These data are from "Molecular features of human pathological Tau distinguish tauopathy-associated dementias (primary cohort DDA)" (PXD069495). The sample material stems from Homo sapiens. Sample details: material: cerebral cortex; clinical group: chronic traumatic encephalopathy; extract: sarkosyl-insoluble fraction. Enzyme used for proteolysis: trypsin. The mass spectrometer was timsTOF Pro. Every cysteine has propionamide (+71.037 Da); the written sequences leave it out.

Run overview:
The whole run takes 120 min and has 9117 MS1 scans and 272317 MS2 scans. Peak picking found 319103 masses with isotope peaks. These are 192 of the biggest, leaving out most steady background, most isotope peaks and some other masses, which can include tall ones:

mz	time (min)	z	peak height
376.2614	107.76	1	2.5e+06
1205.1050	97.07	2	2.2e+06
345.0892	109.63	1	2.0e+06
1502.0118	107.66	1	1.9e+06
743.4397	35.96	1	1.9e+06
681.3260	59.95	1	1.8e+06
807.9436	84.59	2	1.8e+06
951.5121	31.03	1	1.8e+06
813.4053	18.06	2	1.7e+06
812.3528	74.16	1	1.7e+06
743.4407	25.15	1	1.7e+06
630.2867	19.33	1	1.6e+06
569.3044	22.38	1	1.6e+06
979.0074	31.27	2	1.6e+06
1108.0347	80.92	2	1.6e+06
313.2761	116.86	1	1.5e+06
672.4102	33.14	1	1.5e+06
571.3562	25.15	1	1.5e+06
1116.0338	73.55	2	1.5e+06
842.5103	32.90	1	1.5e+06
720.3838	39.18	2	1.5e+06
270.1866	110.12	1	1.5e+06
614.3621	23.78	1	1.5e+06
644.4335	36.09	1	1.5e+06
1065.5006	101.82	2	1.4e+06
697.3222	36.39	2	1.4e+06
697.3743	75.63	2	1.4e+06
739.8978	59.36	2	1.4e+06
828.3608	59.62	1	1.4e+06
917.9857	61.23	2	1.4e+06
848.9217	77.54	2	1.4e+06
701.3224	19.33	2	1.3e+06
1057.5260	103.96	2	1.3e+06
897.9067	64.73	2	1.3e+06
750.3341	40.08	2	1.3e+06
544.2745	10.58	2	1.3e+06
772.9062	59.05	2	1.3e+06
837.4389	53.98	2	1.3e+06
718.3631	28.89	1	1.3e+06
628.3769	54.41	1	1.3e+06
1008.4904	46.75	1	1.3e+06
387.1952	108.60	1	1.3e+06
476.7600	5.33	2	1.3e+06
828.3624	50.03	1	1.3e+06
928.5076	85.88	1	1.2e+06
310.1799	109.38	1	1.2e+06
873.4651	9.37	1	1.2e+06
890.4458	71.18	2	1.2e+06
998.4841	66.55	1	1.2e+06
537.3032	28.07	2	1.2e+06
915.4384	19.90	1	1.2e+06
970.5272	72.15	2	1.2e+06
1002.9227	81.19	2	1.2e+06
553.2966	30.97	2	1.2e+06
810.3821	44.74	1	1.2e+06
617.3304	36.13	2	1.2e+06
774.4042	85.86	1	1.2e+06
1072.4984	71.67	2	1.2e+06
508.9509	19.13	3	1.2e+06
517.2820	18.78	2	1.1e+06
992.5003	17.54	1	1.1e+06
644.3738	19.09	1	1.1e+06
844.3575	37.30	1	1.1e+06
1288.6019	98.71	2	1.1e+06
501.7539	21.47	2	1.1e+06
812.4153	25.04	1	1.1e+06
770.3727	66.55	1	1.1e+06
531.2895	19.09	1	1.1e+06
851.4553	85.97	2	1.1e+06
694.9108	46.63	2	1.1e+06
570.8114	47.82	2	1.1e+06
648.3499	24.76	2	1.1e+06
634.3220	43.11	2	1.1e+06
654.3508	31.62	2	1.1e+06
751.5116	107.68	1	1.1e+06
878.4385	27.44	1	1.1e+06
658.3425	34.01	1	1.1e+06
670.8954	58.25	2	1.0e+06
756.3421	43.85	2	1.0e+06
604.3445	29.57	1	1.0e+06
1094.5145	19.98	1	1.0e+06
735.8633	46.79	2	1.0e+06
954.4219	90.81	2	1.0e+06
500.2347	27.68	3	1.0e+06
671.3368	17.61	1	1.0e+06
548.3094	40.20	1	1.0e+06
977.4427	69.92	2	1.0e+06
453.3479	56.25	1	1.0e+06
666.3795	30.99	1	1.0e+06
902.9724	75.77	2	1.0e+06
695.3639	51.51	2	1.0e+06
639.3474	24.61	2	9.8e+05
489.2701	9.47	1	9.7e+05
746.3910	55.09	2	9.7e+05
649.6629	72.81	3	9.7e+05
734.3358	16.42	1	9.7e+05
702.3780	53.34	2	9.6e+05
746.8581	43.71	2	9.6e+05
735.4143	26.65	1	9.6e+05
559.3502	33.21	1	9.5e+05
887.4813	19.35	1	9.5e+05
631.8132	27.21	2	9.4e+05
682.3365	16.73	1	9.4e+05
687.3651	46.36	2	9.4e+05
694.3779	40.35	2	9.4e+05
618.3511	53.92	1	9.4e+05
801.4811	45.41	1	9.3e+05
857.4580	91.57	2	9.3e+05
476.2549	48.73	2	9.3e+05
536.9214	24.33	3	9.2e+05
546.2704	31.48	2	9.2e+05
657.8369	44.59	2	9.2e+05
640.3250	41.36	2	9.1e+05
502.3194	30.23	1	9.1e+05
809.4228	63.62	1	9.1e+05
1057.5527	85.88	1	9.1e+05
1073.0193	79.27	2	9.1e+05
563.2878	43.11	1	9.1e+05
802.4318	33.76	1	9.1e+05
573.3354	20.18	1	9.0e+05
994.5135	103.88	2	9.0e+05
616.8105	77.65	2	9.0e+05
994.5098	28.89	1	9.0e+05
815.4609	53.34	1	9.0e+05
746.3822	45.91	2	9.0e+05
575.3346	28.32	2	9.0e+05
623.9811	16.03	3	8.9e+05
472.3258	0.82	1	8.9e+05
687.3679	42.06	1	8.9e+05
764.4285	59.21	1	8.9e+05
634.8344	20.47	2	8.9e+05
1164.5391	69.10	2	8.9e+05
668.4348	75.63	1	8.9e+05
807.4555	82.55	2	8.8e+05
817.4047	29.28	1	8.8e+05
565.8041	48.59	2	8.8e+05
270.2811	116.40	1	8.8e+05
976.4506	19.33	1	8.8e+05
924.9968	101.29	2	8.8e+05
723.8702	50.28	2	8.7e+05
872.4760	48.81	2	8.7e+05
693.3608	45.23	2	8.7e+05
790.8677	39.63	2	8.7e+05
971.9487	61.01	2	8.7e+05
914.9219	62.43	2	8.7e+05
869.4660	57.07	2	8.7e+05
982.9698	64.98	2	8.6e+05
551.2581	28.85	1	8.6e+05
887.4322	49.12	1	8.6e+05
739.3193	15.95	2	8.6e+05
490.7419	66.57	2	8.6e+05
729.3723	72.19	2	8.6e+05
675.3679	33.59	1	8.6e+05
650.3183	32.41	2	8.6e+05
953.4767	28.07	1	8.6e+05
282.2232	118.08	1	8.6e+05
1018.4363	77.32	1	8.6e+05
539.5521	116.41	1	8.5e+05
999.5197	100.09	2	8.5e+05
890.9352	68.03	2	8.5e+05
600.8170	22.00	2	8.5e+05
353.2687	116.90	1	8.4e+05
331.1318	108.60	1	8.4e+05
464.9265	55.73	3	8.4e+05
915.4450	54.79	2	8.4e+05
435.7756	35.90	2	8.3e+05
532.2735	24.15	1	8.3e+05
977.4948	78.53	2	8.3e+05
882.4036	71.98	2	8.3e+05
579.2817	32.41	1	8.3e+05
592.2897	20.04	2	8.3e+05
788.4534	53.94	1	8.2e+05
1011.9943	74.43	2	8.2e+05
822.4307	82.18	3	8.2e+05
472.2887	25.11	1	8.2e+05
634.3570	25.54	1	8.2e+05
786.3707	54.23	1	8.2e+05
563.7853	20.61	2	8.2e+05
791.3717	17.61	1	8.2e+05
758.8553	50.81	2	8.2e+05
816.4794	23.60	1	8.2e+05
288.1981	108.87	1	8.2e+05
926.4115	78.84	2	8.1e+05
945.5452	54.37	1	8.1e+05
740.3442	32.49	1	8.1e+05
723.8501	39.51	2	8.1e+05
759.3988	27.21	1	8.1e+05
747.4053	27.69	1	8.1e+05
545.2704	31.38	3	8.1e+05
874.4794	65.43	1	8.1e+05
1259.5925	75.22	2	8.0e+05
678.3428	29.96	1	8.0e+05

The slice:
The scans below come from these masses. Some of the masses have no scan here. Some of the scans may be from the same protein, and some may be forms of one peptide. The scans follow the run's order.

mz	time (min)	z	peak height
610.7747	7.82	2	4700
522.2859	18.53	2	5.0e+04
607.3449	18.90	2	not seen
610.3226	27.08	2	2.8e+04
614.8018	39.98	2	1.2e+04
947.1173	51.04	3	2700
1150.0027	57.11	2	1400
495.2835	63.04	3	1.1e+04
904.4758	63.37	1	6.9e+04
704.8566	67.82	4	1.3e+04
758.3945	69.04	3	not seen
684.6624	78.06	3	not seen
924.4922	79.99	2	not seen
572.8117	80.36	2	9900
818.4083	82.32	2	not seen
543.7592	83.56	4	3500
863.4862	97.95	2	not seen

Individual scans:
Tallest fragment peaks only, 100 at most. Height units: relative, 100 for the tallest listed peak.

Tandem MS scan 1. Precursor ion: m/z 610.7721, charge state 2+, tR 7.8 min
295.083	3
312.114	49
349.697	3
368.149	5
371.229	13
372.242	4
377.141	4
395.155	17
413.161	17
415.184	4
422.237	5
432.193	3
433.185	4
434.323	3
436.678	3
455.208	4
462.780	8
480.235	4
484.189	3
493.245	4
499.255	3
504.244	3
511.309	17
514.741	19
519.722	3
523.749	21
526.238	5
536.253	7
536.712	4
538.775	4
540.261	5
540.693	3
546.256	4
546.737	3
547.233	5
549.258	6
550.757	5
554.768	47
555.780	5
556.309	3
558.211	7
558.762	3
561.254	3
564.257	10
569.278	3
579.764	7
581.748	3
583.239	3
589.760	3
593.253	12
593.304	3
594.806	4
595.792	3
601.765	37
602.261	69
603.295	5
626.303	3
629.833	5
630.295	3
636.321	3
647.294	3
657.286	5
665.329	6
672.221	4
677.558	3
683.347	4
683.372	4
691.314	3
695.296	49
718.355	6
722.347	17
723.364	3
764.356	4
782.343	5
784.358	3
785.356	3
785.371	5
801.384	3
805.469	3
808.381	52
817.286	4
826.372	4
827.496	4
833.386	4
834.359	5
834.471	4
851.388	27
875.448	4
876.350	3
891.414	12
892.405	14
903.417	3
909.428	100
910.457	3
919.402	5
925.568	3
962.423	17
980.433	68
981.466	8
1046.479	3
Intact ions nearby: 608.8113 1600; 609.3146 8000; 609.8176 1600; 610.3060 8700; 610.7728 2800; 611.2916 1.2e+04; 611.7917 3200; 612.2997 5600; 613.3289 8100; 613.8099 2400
Fragment ions: y4+ (564.257), y5+ +M (695.296), y6+ +I (808.381), y7+ +T (909.428), y8+ +H (1046.479), y8++ (523.749), b2+ +CH (312.114), b3+ +T (413.161), b4+ +I (526.238), b5+ +M (657.286), y3-NH3+ (433.185), y4-NH3+ (547.233), y7-H2O+ (891.414), y7-NH3+ (892.405), y8-H2O++ (514.741), b3-H2O+ (395.155), parent-H2O++ (601.765), parent-NH3++ (602.261)
Peptide call: CHTIMNCTR 0.99
Likely co-fragmented peptide: LKEEGNEQFK, charge 2, m/z 611.31; its peaks: b3+ (371.229), y3+ (422.237), y5+ (665.329), y6+ (722.347), y7+ (851.388), y8+ (980.433)

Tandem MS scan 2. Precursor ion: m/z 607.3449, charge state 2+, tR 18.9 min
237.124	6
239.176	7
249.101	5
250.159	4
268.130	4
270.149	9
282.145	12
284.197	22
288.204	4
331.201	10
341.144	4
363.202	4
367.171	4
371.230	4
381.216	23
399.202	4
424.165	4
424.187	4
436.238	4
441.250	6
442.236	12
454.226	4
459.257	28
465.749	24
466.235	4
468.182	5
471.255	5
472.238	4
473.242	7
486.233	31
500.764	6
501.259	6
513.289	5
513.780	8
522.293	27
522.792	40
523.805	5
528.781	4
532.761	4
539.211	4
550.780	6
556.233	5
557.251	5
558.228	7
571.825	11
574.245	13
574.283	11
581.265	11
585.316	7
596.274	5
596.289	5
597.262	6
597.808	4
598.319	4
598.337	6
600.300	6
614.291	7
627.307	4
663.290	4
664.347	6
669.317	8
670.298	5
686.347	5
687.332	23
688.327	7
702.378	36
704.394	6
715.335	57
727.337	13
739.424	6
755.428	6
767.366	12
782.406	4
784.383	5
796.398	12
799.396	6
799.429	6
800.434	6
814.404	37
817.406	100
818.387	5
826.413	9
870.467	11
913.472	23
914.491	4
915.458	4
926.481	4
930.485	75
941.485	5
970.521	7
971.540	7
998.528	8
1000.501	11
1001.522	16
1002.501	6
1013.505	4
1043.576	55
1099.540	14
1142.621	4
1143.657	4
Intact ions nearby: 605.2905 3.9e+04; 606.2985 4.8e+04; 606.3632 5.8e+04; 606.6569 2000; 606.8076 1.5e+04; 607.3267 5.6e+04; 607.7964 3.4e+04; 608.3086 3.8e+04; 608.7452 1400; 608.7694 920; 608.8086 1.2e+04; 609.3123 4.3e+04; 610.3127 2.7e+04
Fragment ions: y3+ +SPK (331.201), y4+ +Q (459.257), y5+ +D (574.283), y6+ +K (702.378), y7+ +D (817.406), y8+ +I (930.485), y8++ (465.749), y9+ +L (1043.576), y9++ (522.293), y10++ +V (571.825), b3+ +AVL (284.197), b7+ (755.428), b9+ +QS (970.521), y4-H2O+ (441.250), y7-H2O+ (799.396), y8-NH3+ (913.472), y9-H2O++ (513.289), y9-NH3++ (513.780), parent-H2O++ (598.337), int IDKD (472.238)
Peptide call: AVLIDKDQSPK 0.99
Likely co-fragmented peptide: ASREEILAQAK, charge 2, m/z 608.34; its peaks: b6+ (686.347), b7+ (799.429), b8+ (870.467), b9+ (998.528)

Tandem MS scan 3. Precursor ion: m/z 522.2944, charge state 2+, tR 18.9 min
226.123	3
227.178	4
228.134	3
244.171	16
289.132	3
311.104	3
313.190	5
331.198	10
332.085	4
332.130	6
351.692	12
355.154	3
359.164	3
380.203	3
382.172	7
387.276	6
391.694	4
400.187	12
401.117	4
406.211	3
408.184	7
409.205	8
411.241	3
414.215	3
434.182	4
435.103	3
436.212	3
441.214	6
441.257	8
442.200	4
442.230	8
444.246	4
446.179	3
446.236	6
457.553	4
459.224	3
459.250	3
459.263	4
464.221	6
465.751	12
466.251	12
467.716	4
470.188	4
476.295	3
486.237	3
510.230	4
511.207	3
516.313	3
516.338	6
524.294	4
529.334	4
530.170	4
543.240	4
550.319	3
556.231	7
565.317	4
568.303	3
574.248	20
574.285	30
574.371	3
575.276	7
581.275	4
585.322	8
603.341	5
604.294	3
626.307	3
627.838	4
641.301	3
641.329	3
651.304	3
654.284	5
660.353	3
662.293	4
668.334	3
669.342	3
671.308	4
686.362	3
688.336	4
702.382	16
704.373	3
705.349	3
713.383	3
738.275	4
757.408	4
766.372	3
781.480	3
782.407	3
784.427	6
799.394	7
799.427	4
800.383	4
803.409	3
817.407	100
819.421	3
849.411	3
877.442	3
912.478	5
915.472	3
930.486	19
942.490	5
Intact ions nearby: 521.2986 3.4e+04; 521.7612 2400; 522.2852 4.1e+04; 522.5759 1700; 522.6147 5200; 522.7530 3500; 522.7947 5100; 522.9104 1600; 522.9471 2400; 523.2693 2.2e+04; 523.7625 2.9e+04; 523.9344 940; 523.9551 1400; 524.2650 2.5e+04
Relative to scan 2, the neutral mass is about 170.10 Da lighter. Shared peaks include that scan's y3+, y4+, y5+, y6+, y7+, y8+ and y8++. Moved by the same mass: scan 2's b7+ to 585.322 (b5+ here).
Fragment ions: y3+ +SPK (331.198), y4+ +Q (459.250), y5+ +D (574.285), y6+ +K (702.382), y6++ (351.692), y7+ +D (817.407), y7++ (409.205), y8+ +I (930.486), y8++ (465.751), b2+ +LI (227.178), b5+ +DKD (585.322), b6+ +Q (713.383), y3-H2O+ (313.190), y4-NH3+ (442.230), y7-H2O+ (799.394), y7-NH3+ (800.383), y8-H2O+ (912.478), b5-NH3+ (568.303), b7-H2O+ (782.407), int KDQS (459.224), y8++ M+1 (466.251)
Peptide call: LIDKDQSPK 0.99

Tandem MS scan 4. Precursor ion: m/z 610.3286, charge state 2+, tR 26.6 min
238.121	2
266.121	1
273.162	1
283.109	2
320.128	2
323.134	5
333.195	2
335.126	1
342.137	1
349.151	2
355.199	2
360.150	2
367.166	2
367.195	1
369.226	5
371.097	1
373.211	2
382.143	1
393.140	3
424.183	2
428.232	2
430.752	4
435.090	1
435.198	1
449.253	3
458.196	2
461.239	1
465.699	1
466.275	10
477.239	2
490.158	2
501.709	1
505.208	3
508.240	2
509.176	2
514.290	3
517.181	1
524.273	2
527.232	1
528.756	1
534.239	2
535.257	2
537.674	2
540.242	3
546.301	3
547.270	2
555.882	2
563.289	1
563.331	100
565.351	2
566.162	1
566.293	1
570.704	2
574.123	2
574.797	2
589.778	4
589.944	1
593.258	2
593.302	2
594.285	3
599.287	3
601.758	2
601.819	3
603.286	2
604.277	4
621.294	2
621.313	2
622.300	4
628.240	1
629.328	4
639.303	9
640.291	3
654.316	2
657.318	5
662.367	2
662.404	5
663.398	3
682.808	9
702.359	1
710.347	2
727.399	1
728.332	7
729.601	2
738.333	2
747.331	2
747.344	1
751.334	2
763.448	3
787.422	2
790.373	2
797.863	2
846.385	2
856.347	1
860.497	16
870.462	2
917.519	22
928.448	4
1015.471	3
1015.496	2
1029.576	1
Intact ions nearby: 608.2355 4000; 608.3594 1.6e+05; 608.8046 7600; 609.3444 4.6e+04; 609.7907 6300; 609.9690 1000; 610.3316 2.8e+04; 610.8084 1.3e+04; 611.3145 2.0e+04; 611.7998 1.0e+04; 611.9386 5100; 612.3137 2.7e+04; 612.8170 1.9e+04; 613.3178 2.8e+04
Fragment ions: y3+ +PPR (369.226), y4+ +P (466.275), y5+ +P (563.331), y6+ +V (662.404), y7+ +T (763.448), y8+ +P (860.497), y8++ (430.752), y9+ +G (917.519), b4+ (360.150), b7+ +PTV (657.318), y4-NH3+ (449.253), y5-NH3+ (546.301), y10-H2O++ (514.290), b4-H2O+ (342.137), b6-H2O+ (540.242), b7-H2O+ (639.303), b7-NH3+ (640.291), a7+ (629.328), parent-NH3++ (601.819), int GPTV (355.199)
Peptide call: SSQGPTVPPPPR 0.99

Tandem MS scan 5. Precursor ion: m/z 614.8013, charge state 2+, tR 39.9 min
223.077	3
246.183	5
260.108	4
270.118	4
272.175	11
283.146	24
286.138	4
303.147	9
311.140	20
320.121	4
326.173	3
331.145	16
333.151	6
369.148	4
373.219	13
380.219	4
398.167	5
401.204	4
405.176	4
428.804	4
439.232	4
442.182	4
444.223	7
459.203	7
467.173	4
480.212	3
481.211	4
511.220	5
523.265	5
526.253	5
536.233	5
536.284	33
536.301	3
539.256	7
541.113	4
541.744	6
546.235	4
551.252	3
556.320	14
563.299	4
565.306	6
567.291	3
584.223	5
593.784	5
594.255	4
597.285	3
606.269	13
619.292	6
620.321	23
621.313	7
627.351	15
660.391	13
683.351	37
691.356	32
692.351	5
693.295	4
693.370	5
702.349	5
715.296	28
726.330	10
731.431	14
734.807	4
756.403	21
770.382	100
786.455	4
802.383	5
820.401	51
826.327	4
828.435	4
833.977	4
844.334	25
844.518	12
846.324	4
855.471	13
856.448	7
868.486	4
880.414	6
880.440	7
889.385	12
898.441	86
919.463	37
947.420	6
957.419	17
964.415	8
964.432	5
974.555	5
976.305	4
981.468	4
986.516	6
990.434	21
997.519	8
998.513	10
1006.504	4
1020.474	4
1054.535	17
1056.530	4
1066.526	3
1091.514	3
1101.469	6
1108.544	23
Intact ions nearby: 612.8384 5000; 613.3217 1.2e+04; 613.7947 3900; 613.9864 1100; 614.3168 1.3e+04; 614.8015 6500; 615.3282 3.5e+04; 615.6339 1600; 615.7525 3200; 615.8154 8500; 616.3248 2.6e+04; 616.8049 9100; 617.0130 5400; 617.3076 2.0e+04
Fragment ions: y2+ +PR (272.175), y3+ +T (373.219), y4+ +Y (536.284), y5+ +F (683.351), y6+ +S (770.382), y7+ +Q (898.441), y8+ +V (997.519), y9+ +G (1054.535), b3+ +CGV (331.145), b4+ +Q (459.203), b5+ +S (546.235), b6+ +F (693.295), b8+ +YT (957.419), y7-H2O+ (880.440), b4-NH3+ (442.182), a3+ (303.147), parent-NH3++ (606.269)
Peptide call: CGVQSFYTPR 0.90

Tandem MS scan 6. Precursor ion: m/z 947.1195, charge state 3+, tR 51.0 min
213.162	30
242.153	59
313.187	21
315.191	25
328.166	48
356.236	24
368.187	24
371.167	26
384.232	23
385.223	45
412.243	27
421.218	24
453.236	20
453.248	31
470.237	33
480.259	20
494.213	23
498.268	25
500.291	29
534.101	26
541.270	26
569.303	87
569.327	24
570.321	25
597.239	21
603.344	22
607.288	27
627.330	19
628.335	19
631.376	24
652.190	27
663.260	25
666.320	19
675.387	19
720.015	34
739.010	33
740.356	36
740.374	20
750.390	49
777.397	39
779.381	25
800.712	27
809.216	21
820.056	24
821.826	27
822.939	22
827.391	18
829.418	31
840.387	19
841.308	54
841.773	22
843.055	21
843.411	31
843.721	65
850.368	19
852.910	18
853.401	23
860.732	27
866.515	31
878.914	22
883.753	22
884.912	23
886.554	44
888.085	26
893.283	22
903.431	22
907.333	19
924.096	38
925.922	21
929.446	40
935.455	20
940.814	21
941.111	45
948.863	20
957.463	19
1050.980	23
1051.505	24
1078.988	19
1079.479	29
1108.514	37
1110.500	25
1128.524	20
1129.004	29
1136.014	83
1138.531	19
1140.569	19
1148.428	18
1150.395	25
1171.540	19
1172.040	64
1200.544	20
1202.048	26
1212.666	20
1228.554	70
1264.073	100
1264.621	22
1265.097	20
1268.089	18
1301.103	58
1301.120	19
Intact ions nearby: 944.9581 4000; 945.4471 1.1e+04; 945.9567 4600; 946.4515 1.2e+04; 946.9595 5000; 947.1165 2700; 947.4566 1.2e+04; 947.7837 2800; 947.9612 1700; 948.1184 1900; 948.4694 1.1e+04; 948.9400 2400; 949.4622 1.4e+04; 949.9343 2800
Fragment ions: y11++ (603.344), y15++ (777.397), y19++ (957.463), y22++ +GGE (1078.988), y24++ +GG (1136.014), y27++ +GGA (1228.554), y28++ +A (1264.073), b3+ +AAV (242.153), b4+ +A (313.187), b7+ +AGG (498.268), b8+ +A (569.303), b11+ +GGG (740.374), b16+ (1171.540), y8-H2O+ (866.515), b7-H2O+ (480.259), b12-H2O+ (779.381), parent-H2O+++ (941.111)
Peptide call: AAVAAGGAGGGGEGSTDGGM(ox)SPSHPLGILTDR 0.90

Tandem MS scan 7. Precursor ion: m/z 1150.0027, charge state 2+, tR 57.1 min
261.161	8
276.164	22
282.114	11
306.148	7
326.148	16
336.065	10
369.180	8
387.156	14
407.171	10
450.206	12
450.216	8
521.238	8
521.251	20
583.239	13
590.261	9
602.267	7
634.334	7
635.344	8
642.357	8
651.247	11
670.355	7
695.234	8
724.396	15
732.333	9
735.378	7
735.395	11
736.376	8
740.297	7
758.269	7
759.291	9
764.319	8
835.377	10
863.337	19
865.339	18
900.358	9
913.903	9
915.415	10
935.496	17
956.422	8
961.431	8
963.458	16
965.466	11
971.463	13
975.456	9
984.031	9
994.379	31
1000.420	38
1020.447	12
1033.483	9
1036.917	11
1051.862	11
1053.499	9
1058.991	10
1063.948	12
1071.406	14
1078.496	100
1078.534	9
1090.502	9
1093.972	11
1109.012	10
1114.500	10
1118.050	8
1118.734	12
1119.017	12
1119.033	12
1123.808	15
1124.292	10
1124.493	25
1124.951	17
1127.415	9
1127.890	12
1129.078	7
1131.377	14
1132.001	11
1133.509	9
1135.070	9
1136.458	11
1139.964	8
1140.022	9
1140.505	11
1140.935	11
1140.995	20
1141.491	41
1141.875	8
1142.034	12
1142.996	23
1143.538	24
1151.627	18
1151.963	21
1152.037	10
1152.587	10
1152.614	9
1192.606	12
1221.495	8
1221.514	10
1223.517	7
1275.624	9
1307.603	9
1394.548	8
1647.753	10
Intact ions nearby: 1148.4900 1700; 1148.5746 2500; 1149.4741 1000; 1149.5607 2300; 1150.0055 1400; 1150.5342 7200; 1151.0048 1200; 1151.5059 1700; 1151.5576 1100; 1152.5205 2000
Fragment ions: y2+ +TR (276.164), y3+ +C (450.216), y4+ +A (521.251), y5+ +L (634.334), y6+ +T (735.378), y9+ +GGN (963.458), y10+ +N(deam) (1078.496), y18++ (1000.420), b8+ (863.337), b9+ +M (994.379), b11+ +NI (1221.514), parent-H2O++ (1140.995), parent-NH3++ (1141.491)
Peptide call: EGICGSCAMNIN(deam)GGNTLACTR 0.85 or anything else 0.15

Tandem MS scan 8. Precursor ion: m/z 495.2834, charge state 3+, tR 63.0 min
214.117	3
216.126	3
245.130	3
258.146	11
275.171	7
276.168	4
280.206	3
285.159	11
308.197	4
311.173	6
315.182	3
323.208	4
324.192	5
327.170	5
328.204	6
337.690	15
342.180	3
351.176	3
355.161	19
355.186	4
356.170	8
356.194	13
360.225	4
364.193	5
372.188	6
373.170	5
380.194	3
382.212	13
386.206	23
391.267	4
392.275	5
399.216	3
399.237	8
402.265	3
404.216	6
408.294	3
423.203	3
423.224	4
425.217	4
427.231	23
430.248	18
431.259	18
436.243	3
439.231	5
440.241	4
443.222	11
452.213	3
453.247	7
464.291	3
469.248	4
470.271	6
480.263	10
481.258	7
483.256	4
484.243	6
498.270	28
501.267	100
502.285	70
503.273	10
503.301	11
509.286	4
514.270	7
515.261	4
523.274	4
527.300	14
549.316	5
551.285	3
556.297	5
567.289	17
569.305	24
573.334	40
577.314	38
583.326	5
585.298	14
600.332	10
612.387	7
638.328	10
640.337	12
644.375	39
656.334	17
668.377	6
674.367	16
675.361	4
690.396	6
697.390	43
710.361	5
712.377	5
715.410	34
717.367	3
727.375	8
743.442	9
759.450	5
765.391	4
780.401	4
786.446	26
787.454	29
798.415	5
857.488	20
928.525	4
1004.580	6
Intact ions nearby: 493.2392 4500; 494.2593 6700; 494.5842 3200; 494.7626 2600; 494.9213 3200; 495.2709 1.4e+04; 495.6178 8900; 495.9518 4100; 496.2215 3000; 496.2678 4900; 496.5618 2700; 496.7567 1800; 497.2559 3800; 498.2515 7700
Fragment ions: -
Peptide call: no reliable match

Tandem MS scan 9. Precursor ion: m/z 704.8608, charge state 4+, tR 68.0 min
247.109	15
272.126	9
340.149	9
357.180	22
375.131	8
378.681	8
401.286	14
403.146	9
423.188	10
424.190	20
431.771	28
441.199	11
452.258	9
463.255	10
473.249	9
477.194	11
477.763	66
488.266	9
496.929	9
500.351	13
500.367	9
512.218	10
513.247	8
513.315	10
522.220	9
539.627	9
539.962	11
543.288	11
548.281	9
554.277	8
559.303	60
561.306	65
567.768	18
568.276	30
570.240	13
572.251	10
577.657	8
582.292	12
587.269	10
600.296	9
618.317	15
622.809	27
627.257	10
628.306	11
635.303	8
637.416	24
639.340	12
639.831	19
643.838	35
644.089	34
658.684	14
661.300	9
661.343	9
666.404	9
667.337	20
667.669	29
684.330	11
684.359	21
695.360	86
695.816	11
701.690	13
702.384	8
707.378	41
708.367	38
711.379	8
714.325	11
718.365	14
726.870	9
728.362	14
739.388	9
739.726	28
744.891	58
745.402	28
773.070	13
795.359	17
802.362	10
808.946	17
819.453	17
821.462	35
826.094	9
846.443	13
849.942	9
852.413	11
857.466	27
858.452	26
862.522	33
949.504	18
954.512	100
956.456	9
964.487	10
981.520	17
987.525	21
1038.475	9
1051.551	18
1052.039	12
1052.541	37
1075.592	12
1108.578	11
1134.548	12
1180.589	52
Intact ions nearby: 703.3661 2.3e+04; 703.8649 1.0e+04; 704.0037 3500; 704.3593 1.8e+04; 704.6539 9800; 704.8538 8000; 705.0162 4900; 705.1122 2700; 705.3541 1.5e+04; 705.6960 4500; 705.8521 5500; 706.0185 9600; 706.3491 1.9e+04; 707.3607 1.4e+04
Fragment ions: -
Peptide call: no reliable match

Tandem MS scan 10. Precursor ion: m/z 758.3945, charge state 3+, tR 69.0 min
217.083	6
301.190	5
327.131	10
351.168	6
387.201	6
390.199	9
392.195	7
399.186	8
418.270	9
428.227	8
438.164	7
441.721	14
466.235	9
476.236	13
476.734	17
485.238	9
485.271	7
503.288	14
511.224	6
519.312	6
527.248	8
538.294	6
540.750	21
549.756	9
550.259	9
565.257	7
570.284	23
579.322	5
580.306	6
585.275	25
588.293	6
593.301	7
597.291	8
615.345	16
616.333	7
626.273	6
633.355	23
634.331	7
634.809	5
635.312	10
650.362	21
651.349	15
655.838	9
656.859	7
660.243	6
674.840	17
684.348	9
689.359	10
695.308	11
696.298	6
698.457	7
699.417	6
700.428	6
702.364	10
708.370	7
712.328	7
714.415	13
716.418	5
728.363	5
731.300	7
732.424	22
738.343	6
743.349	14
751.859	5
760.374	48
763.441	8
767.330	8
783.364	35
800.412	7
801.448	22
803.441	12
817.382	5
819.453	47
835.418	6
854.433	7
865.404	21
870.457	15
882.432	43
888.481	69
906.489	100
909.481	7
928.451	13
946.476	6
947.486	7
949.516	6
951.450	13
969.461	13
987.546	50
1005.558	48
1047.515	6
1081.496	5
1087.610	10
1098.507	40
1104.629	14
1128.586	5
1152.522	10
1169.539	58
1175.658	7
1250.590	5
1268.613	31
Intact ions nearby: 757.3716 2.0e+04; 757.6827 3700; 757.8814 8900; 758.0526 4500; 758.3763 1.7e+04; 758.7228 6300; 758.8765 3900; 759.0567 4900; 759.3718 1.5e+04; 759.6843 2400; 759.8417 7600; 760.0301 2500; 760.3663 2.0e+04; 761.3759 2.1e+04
Fragment ions: y6+ (650.362), y10+ (1005.558), y10++ (503.288), y20++ (946.476), b10+ (882.432), b11+ +S (969.461), b14+ +AMP (1268.613), y7-H2O+ (689.359), y8-CH4SO+ (714.415), y10-H2O+ (987.546), y17-NH3++ (800.412), b10-NH3+ (865.404), b11-H2O+ (951.450), b14-H2O+ (1250.590)
Peptide call: QVPGGAFPGASAMPRAAGM(ox)VGLSK 0.40 or GSDSRRPVSRGSGVNAAGDGTIR picked at isotope +1 0.15 or anything else 0.45
The evidence is split between these peptides.

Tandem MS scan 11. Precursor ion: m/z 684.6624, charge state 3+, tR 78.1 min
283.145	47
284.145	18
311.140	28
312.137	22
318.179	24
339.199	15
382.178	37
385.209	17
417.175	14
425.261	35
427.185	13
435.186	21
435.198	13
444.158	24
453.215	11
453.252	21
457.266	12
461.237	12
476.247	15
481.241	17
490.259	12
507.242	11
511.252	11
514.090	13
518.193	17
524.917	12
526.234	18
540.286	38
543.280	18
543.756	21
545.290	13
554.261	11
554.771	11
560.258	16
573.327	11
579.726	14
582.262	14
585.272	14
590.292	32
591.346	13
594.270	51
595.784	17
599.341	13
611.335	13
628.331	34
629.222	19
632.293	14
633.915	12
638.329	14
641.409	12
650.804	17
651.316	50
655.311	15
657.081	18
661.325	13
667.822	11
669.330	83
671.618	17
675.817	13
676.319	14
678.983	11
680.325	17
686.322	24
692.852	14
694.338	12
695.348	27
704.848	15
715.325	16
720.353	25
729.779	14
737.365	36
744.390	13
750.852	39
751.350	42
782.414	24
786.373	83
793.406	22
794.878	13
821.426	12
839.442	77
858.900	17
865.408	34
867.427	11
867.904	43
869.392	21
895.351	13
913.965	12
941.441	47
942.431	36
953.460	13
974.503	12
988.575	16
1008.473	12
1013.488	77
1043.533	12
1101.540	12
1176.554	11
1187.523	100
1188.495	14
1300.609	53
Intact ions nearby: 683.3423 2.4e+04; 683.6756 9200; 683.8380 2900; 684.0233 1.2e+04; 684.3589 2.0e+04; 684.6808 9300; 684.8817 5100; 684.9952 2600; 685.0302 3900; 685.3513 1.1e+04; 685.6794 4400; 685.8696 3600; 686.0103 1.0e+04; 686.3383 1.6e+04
Fragment ions: y3+ +LHR (425.261), y4+ +D (540.286), y5+ +E (669.330), y6+ +L (782.414), y7+ +G (839.442), y8+ +C (1013.488), y8++ (507.242), y9+ +C (1187.523), y9++ (594.270), y10+ +I (1300.609), y10++ (650.804), y11++ +E (715.325), y12++ +A (750.852), y13++ +A (786.373), y14++ +Y (867.904), y15++ +F (941.441), b3+ +AVF (318.179), b4+ +Y (481.241), y5-H2O+ (651.316), y7-H2O+ (821.426), y9-H2O++ (585.272), y14-H2O++ (858.900), a4+ (453.252), parent-NH3+++ (678.983), int FY-CO (283.145), int FY (311.140), int FYA (382.178), int AAEI (385.209), int YAAE (435.186), int FYAA (453.215), y12++ M+1 (751.350)
Peptide call: AVFYAAEICCGLEDLHR 0.99

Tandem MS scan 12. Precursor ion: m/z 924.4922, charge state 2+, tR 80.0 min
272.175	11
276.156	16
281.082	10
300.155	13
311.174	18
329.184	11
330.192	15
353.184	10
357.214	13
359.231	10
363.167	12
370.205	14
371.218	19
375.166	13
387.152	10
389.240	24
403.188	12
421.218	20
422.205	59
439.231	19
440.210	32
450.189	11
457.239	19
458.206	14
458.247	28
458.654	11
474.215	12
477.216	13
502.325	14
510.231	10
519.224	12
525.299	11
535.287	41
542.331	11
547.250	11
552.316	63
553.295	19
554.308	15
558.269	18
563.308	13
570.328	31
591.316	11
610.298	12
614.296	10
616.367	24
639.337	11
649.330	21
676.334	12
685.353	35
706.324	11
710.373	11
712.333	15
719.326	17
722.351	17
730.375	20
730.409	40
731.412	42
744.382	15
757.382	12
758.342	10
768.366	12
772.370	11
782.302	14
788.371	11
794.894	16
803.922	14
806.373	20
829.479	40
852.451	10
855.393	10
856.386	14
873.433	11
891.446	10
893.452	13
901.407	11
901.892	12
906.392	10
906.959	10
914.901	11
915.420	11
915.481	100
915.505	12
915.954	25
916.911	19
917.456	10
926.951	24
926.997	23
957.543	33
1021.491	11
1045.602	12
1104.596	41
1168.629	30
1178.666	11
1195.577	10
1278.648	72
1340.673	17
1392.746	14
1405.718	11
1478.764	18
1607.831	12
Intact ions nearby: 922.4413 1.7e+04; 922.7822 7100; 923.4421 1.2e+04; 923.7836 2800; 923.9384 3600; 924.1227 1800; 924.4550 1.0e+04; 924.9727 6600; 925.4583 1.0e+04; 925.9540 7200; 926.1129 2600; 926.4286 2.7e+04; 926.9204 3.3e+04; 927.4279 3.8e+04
Fragment ions: y2+ +EK (276.156), y3+ +L (389.240), y4+ +L (502.325), y5+ +N (616.367), y6+ +N (730.409), y7+ +V (829.479), y8+ +Q (957.543), y9+ +F (1104.596), y10+ +C (1278.648), y12+ +SL (1478.764), y13++ +Q (803.922), b3+ +QIQ (370.205), b4+ +S (457.239), b5+ +L (570.328), b6+ +C (744.382), b7+ +F (891.446), b3-NH3+ (353.184), b4-H2O+ (439.231), b4-NH3+ (440.210), b5-H2O+ (552.316), b5-NH3+ (553.295), b7-H2O+ (873.433), a5+ (542.331), parent-H2O++ (915.481), int IQS-H2O (311.174), int IQS (329.184)
Peptide call: QIQSLCFQVNNLLEK 0.99

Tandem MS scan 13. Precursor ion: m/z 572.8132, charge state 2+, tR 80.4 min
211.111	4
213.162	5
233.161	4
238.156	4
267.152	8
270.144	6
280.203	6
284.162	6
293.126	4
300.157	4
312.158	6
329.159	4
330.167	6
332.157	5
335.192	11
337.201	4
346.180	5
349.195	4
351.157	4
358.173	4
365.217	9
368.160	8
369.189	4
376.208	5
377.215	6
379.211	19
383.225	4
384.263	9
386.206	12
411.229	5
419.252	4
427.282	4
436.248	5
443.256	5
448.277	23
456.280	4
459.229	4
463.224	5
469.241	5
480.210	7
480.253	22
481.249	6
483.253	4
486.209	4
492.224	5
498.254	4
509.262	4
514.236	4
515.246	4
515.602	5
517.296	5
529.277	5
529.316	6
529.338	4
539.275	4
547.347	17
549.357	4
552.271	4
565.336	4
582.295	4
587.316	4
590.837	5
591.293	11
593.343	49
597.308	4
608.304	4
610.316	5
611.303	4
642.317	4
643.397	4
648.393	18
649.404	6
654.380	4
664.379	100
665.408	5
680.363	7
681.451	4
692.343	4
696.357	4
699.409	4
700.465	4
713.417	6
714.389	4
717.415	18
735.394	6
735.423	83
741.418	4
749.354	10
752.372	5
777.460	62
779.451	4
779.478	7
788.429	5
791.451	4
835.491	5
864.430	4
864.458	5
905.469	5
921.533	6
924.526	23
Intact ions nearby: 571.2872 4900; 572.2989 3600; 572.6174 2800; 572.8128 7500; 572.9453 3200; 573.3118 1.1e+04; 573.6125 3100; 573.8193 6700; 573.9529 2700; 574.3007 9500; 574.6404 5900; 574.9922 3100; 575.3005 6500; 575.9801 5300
Fragment ions: y3+ +GFR (379.211), y4+ +T (480.253), y5+ +L (593.343), y6+ +A (664.379), y7+ +L (777.460), y8+ +F (924.526), b3+ +GYF (368.160), b4+ +L (481.249), b5+ +A (552.271), y4-NH3+ (463.224)
Peptide call: GYFLALTGFR 0.99

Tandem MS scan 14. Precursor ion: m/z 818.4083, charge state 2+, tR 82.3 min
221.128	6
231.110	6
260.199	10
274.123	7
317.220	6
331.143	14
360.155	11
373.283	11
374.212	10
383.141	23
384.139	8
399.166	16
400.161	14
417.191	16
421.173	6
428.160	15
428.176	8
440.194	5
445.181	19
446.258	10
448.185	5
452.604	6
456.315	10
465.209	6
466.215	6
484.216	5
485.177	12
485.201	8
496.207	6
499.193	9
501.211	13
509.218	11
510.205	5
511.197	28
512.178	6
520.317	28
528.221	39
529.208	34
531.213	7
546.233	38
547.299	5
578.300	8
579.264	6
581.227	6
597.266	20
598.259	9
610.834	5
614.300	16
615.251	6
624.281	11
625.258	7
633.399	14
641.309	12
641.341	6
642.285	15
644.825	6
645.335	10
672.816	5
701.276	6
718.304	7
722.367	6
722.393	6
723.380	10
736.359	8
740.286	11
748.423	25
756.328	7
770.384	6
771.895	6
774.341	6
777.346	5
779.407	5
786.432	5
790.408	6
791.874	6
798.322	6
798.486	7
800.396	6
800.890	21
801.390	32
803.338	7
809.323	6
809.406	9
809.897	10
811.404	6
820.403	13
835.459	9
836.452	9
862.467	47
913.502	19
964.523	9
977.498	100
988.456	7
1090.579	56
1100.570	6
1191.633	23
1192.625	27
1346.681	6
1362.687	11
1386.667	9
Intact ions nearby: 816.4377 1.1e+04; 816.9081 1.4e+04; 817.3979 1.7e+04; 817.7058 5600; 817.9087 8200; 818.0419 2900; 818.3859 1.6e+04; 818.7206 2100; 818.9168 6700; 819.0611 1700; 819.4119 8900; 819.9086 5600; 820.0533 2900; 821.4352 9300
Fragment ions: y6+ (779.407), y8+ +TP (977.498), y9+ +L (1090.579), b5+ (546.233), b9+ (988.456), y11-H2O++ (644.825), b5-H2O+ (528.221), b6-H2O+ (641.309), b13-H2O++ (736.359), parent-H2O++ (809.406), parent-NH3++ (809.897), int VTTD (417.191)
Peptide call: EVTTDLTPMHARHK 0.90

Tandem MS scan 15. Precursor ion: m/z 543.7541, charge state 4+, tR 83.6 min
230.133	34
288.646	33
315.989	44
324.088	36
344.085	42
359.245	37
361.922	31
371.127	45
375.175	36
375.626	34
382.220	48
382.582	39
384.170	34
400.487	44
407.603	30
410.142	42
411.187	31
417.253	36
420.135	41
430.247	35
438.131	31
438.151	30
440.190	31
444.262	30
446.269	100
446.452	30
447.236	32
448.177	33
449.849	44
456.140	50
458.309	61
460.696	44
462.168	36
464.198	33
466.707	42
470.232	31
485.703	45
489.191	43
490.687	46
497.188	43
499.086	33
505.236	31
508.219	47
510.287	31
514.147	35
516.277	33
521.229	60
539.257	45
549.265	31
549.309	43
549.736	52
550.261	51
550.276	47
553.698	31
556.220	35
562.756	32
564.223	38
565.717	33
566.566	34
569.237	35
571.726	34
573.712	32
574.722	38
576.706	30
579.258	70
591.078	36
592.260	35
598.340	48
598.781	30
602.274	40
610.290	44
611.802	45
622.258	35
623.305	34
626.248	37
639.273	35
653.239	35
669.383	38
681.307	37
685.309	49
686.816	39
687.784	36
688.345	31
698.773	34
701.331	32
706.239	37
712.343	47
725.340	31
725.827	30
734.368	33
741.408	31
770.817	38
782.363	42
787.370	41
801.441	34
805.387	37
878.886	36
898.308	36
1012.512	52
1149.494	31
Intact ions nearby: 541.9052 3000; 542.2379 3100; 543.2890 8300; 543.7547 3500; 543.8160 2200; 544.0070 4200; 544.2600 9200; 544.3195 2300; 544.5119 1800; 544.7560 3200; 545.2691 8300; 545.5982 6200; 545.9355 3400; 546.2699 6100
Fragment ions: -
Peptide call: unidentified

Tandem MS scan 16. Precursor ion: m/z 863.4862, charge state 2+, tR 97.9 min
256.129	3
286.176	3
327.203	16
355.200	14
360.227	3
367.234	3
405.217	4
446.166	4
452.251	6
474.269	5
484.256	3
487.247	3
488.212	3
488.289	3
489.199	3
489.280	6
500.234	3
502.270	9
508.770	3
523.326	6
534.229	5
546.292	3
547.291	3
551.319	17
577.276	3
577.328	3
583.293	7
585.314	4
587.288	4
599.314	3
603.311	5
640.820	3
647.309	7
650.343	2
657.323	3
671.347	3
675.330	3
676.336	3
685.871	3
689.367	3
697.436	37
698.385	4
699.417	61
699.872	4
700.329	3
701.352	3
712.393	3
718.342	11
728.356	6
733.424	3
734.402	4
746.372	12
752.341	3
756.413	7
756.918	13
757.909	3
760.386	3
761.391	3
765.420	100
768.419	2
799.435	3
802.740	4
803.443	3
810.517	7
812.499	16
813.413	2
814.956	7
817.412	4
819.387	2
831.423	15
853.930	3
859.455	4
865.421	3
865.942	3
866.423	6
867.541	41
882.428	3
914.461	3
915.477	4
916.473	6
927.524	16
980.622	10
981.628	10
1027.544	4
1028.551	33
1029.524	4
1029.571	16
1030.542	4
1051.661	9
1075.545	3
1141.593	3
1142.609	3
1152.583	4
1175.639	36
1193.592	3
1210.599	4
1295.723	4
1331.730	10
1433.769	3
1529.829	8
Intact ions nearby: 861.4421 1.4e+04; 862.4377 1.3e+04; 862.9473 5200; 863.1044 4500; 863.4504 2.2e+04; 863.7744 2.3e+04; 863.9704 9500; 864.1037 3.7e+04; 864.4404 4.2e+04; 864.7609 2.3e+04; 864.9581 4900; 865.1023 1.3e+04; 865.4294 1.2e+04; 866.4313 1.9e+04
Fragment ions: y6+ (697.436), y7+ +L (810.517), y8+ +G (867.541), y9+ +L (980.622), y10+ +A (1051.661), y12+ +DE (1295.723), b3+ +VLF (360.227), b5+ +AD (546.292), b6+ +E (675.330), b7+ +A (746.372), b8+ +L (859.455), b9+ +G (916.473), b10+ +L (1029.571), b6-H2O+ (657.323), b7-H2O+ (728.356), int PLAQL (523.326), y9+ M+1 (981.628)
Peptide call: VLFADEALGLPLAQLR 0.90

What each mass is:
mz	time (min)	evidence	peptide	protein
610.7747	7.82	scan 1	CHTIMNCTR	SDHB
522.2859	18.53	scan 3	LIDKDQSPK	HIBCH
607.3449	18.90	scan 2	AVLIDKDQSPK	HIBCH
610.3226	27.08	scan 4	SSQGPTVPPPPR	TMEM163
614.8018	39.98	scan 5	CGVQSFYTPR	CENPV
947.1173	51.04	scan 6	AAVAAGGAGGGGEGSTDGGM(ox)SPSHPLGILTDR	PPP1R3F
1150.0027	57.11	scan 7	EGICGSCAMNIN(deam)GGNTLACTR	SDHB
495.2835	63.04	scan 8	unassigned	-
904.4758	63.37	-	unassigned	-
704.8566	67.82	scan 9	unassigned	-
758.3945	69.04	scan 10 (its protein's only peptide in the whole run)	QVPGGAFPGASAMPRAAGM(ox)VGLSK (only a guess)	MN1, if the peptide is right (rests on one peptide)
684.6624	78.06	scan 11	AVFYAAEICCGLEDLHR	GRK6
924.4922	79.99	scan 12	QIQSLCFQVNNLLEK	COPS4
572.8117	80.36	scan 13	GYFLALTGFR	HIBCH
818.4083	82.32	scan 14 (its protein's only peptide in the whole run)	EVTTDLTPMHARHK	ADARB2 (rests on one peptide)
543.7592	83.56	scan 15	unassigned	-
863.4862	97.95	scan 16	VLFADEALGLPLAQLR	PPP1R3F

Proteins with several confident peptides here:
- Scans 1 and 7: 2 peptides of Succinate dehydrogenase [ubiquinone] iron-sulfur subunit, mitochondrial (SDHB, P21912). These scans cover residues 95-115 and 243-251 of its 280 residues.
- Scans 2, 3 and 13: 3 peptides of 3-hydroxyisobutyryl-CoA hydrolase, mitochondrial (HIBCH, Q6NVY1). These scans cover residues 192-201 and 348-358 of its 386 residues.
- Scans 6 and 16: 2 peptides of Protein phosphatase 1 regulatory subunit 3F (PPP1R3F, Q6ZSY5). These scans cover residues 37-52 and 501-532 of its 799 residues.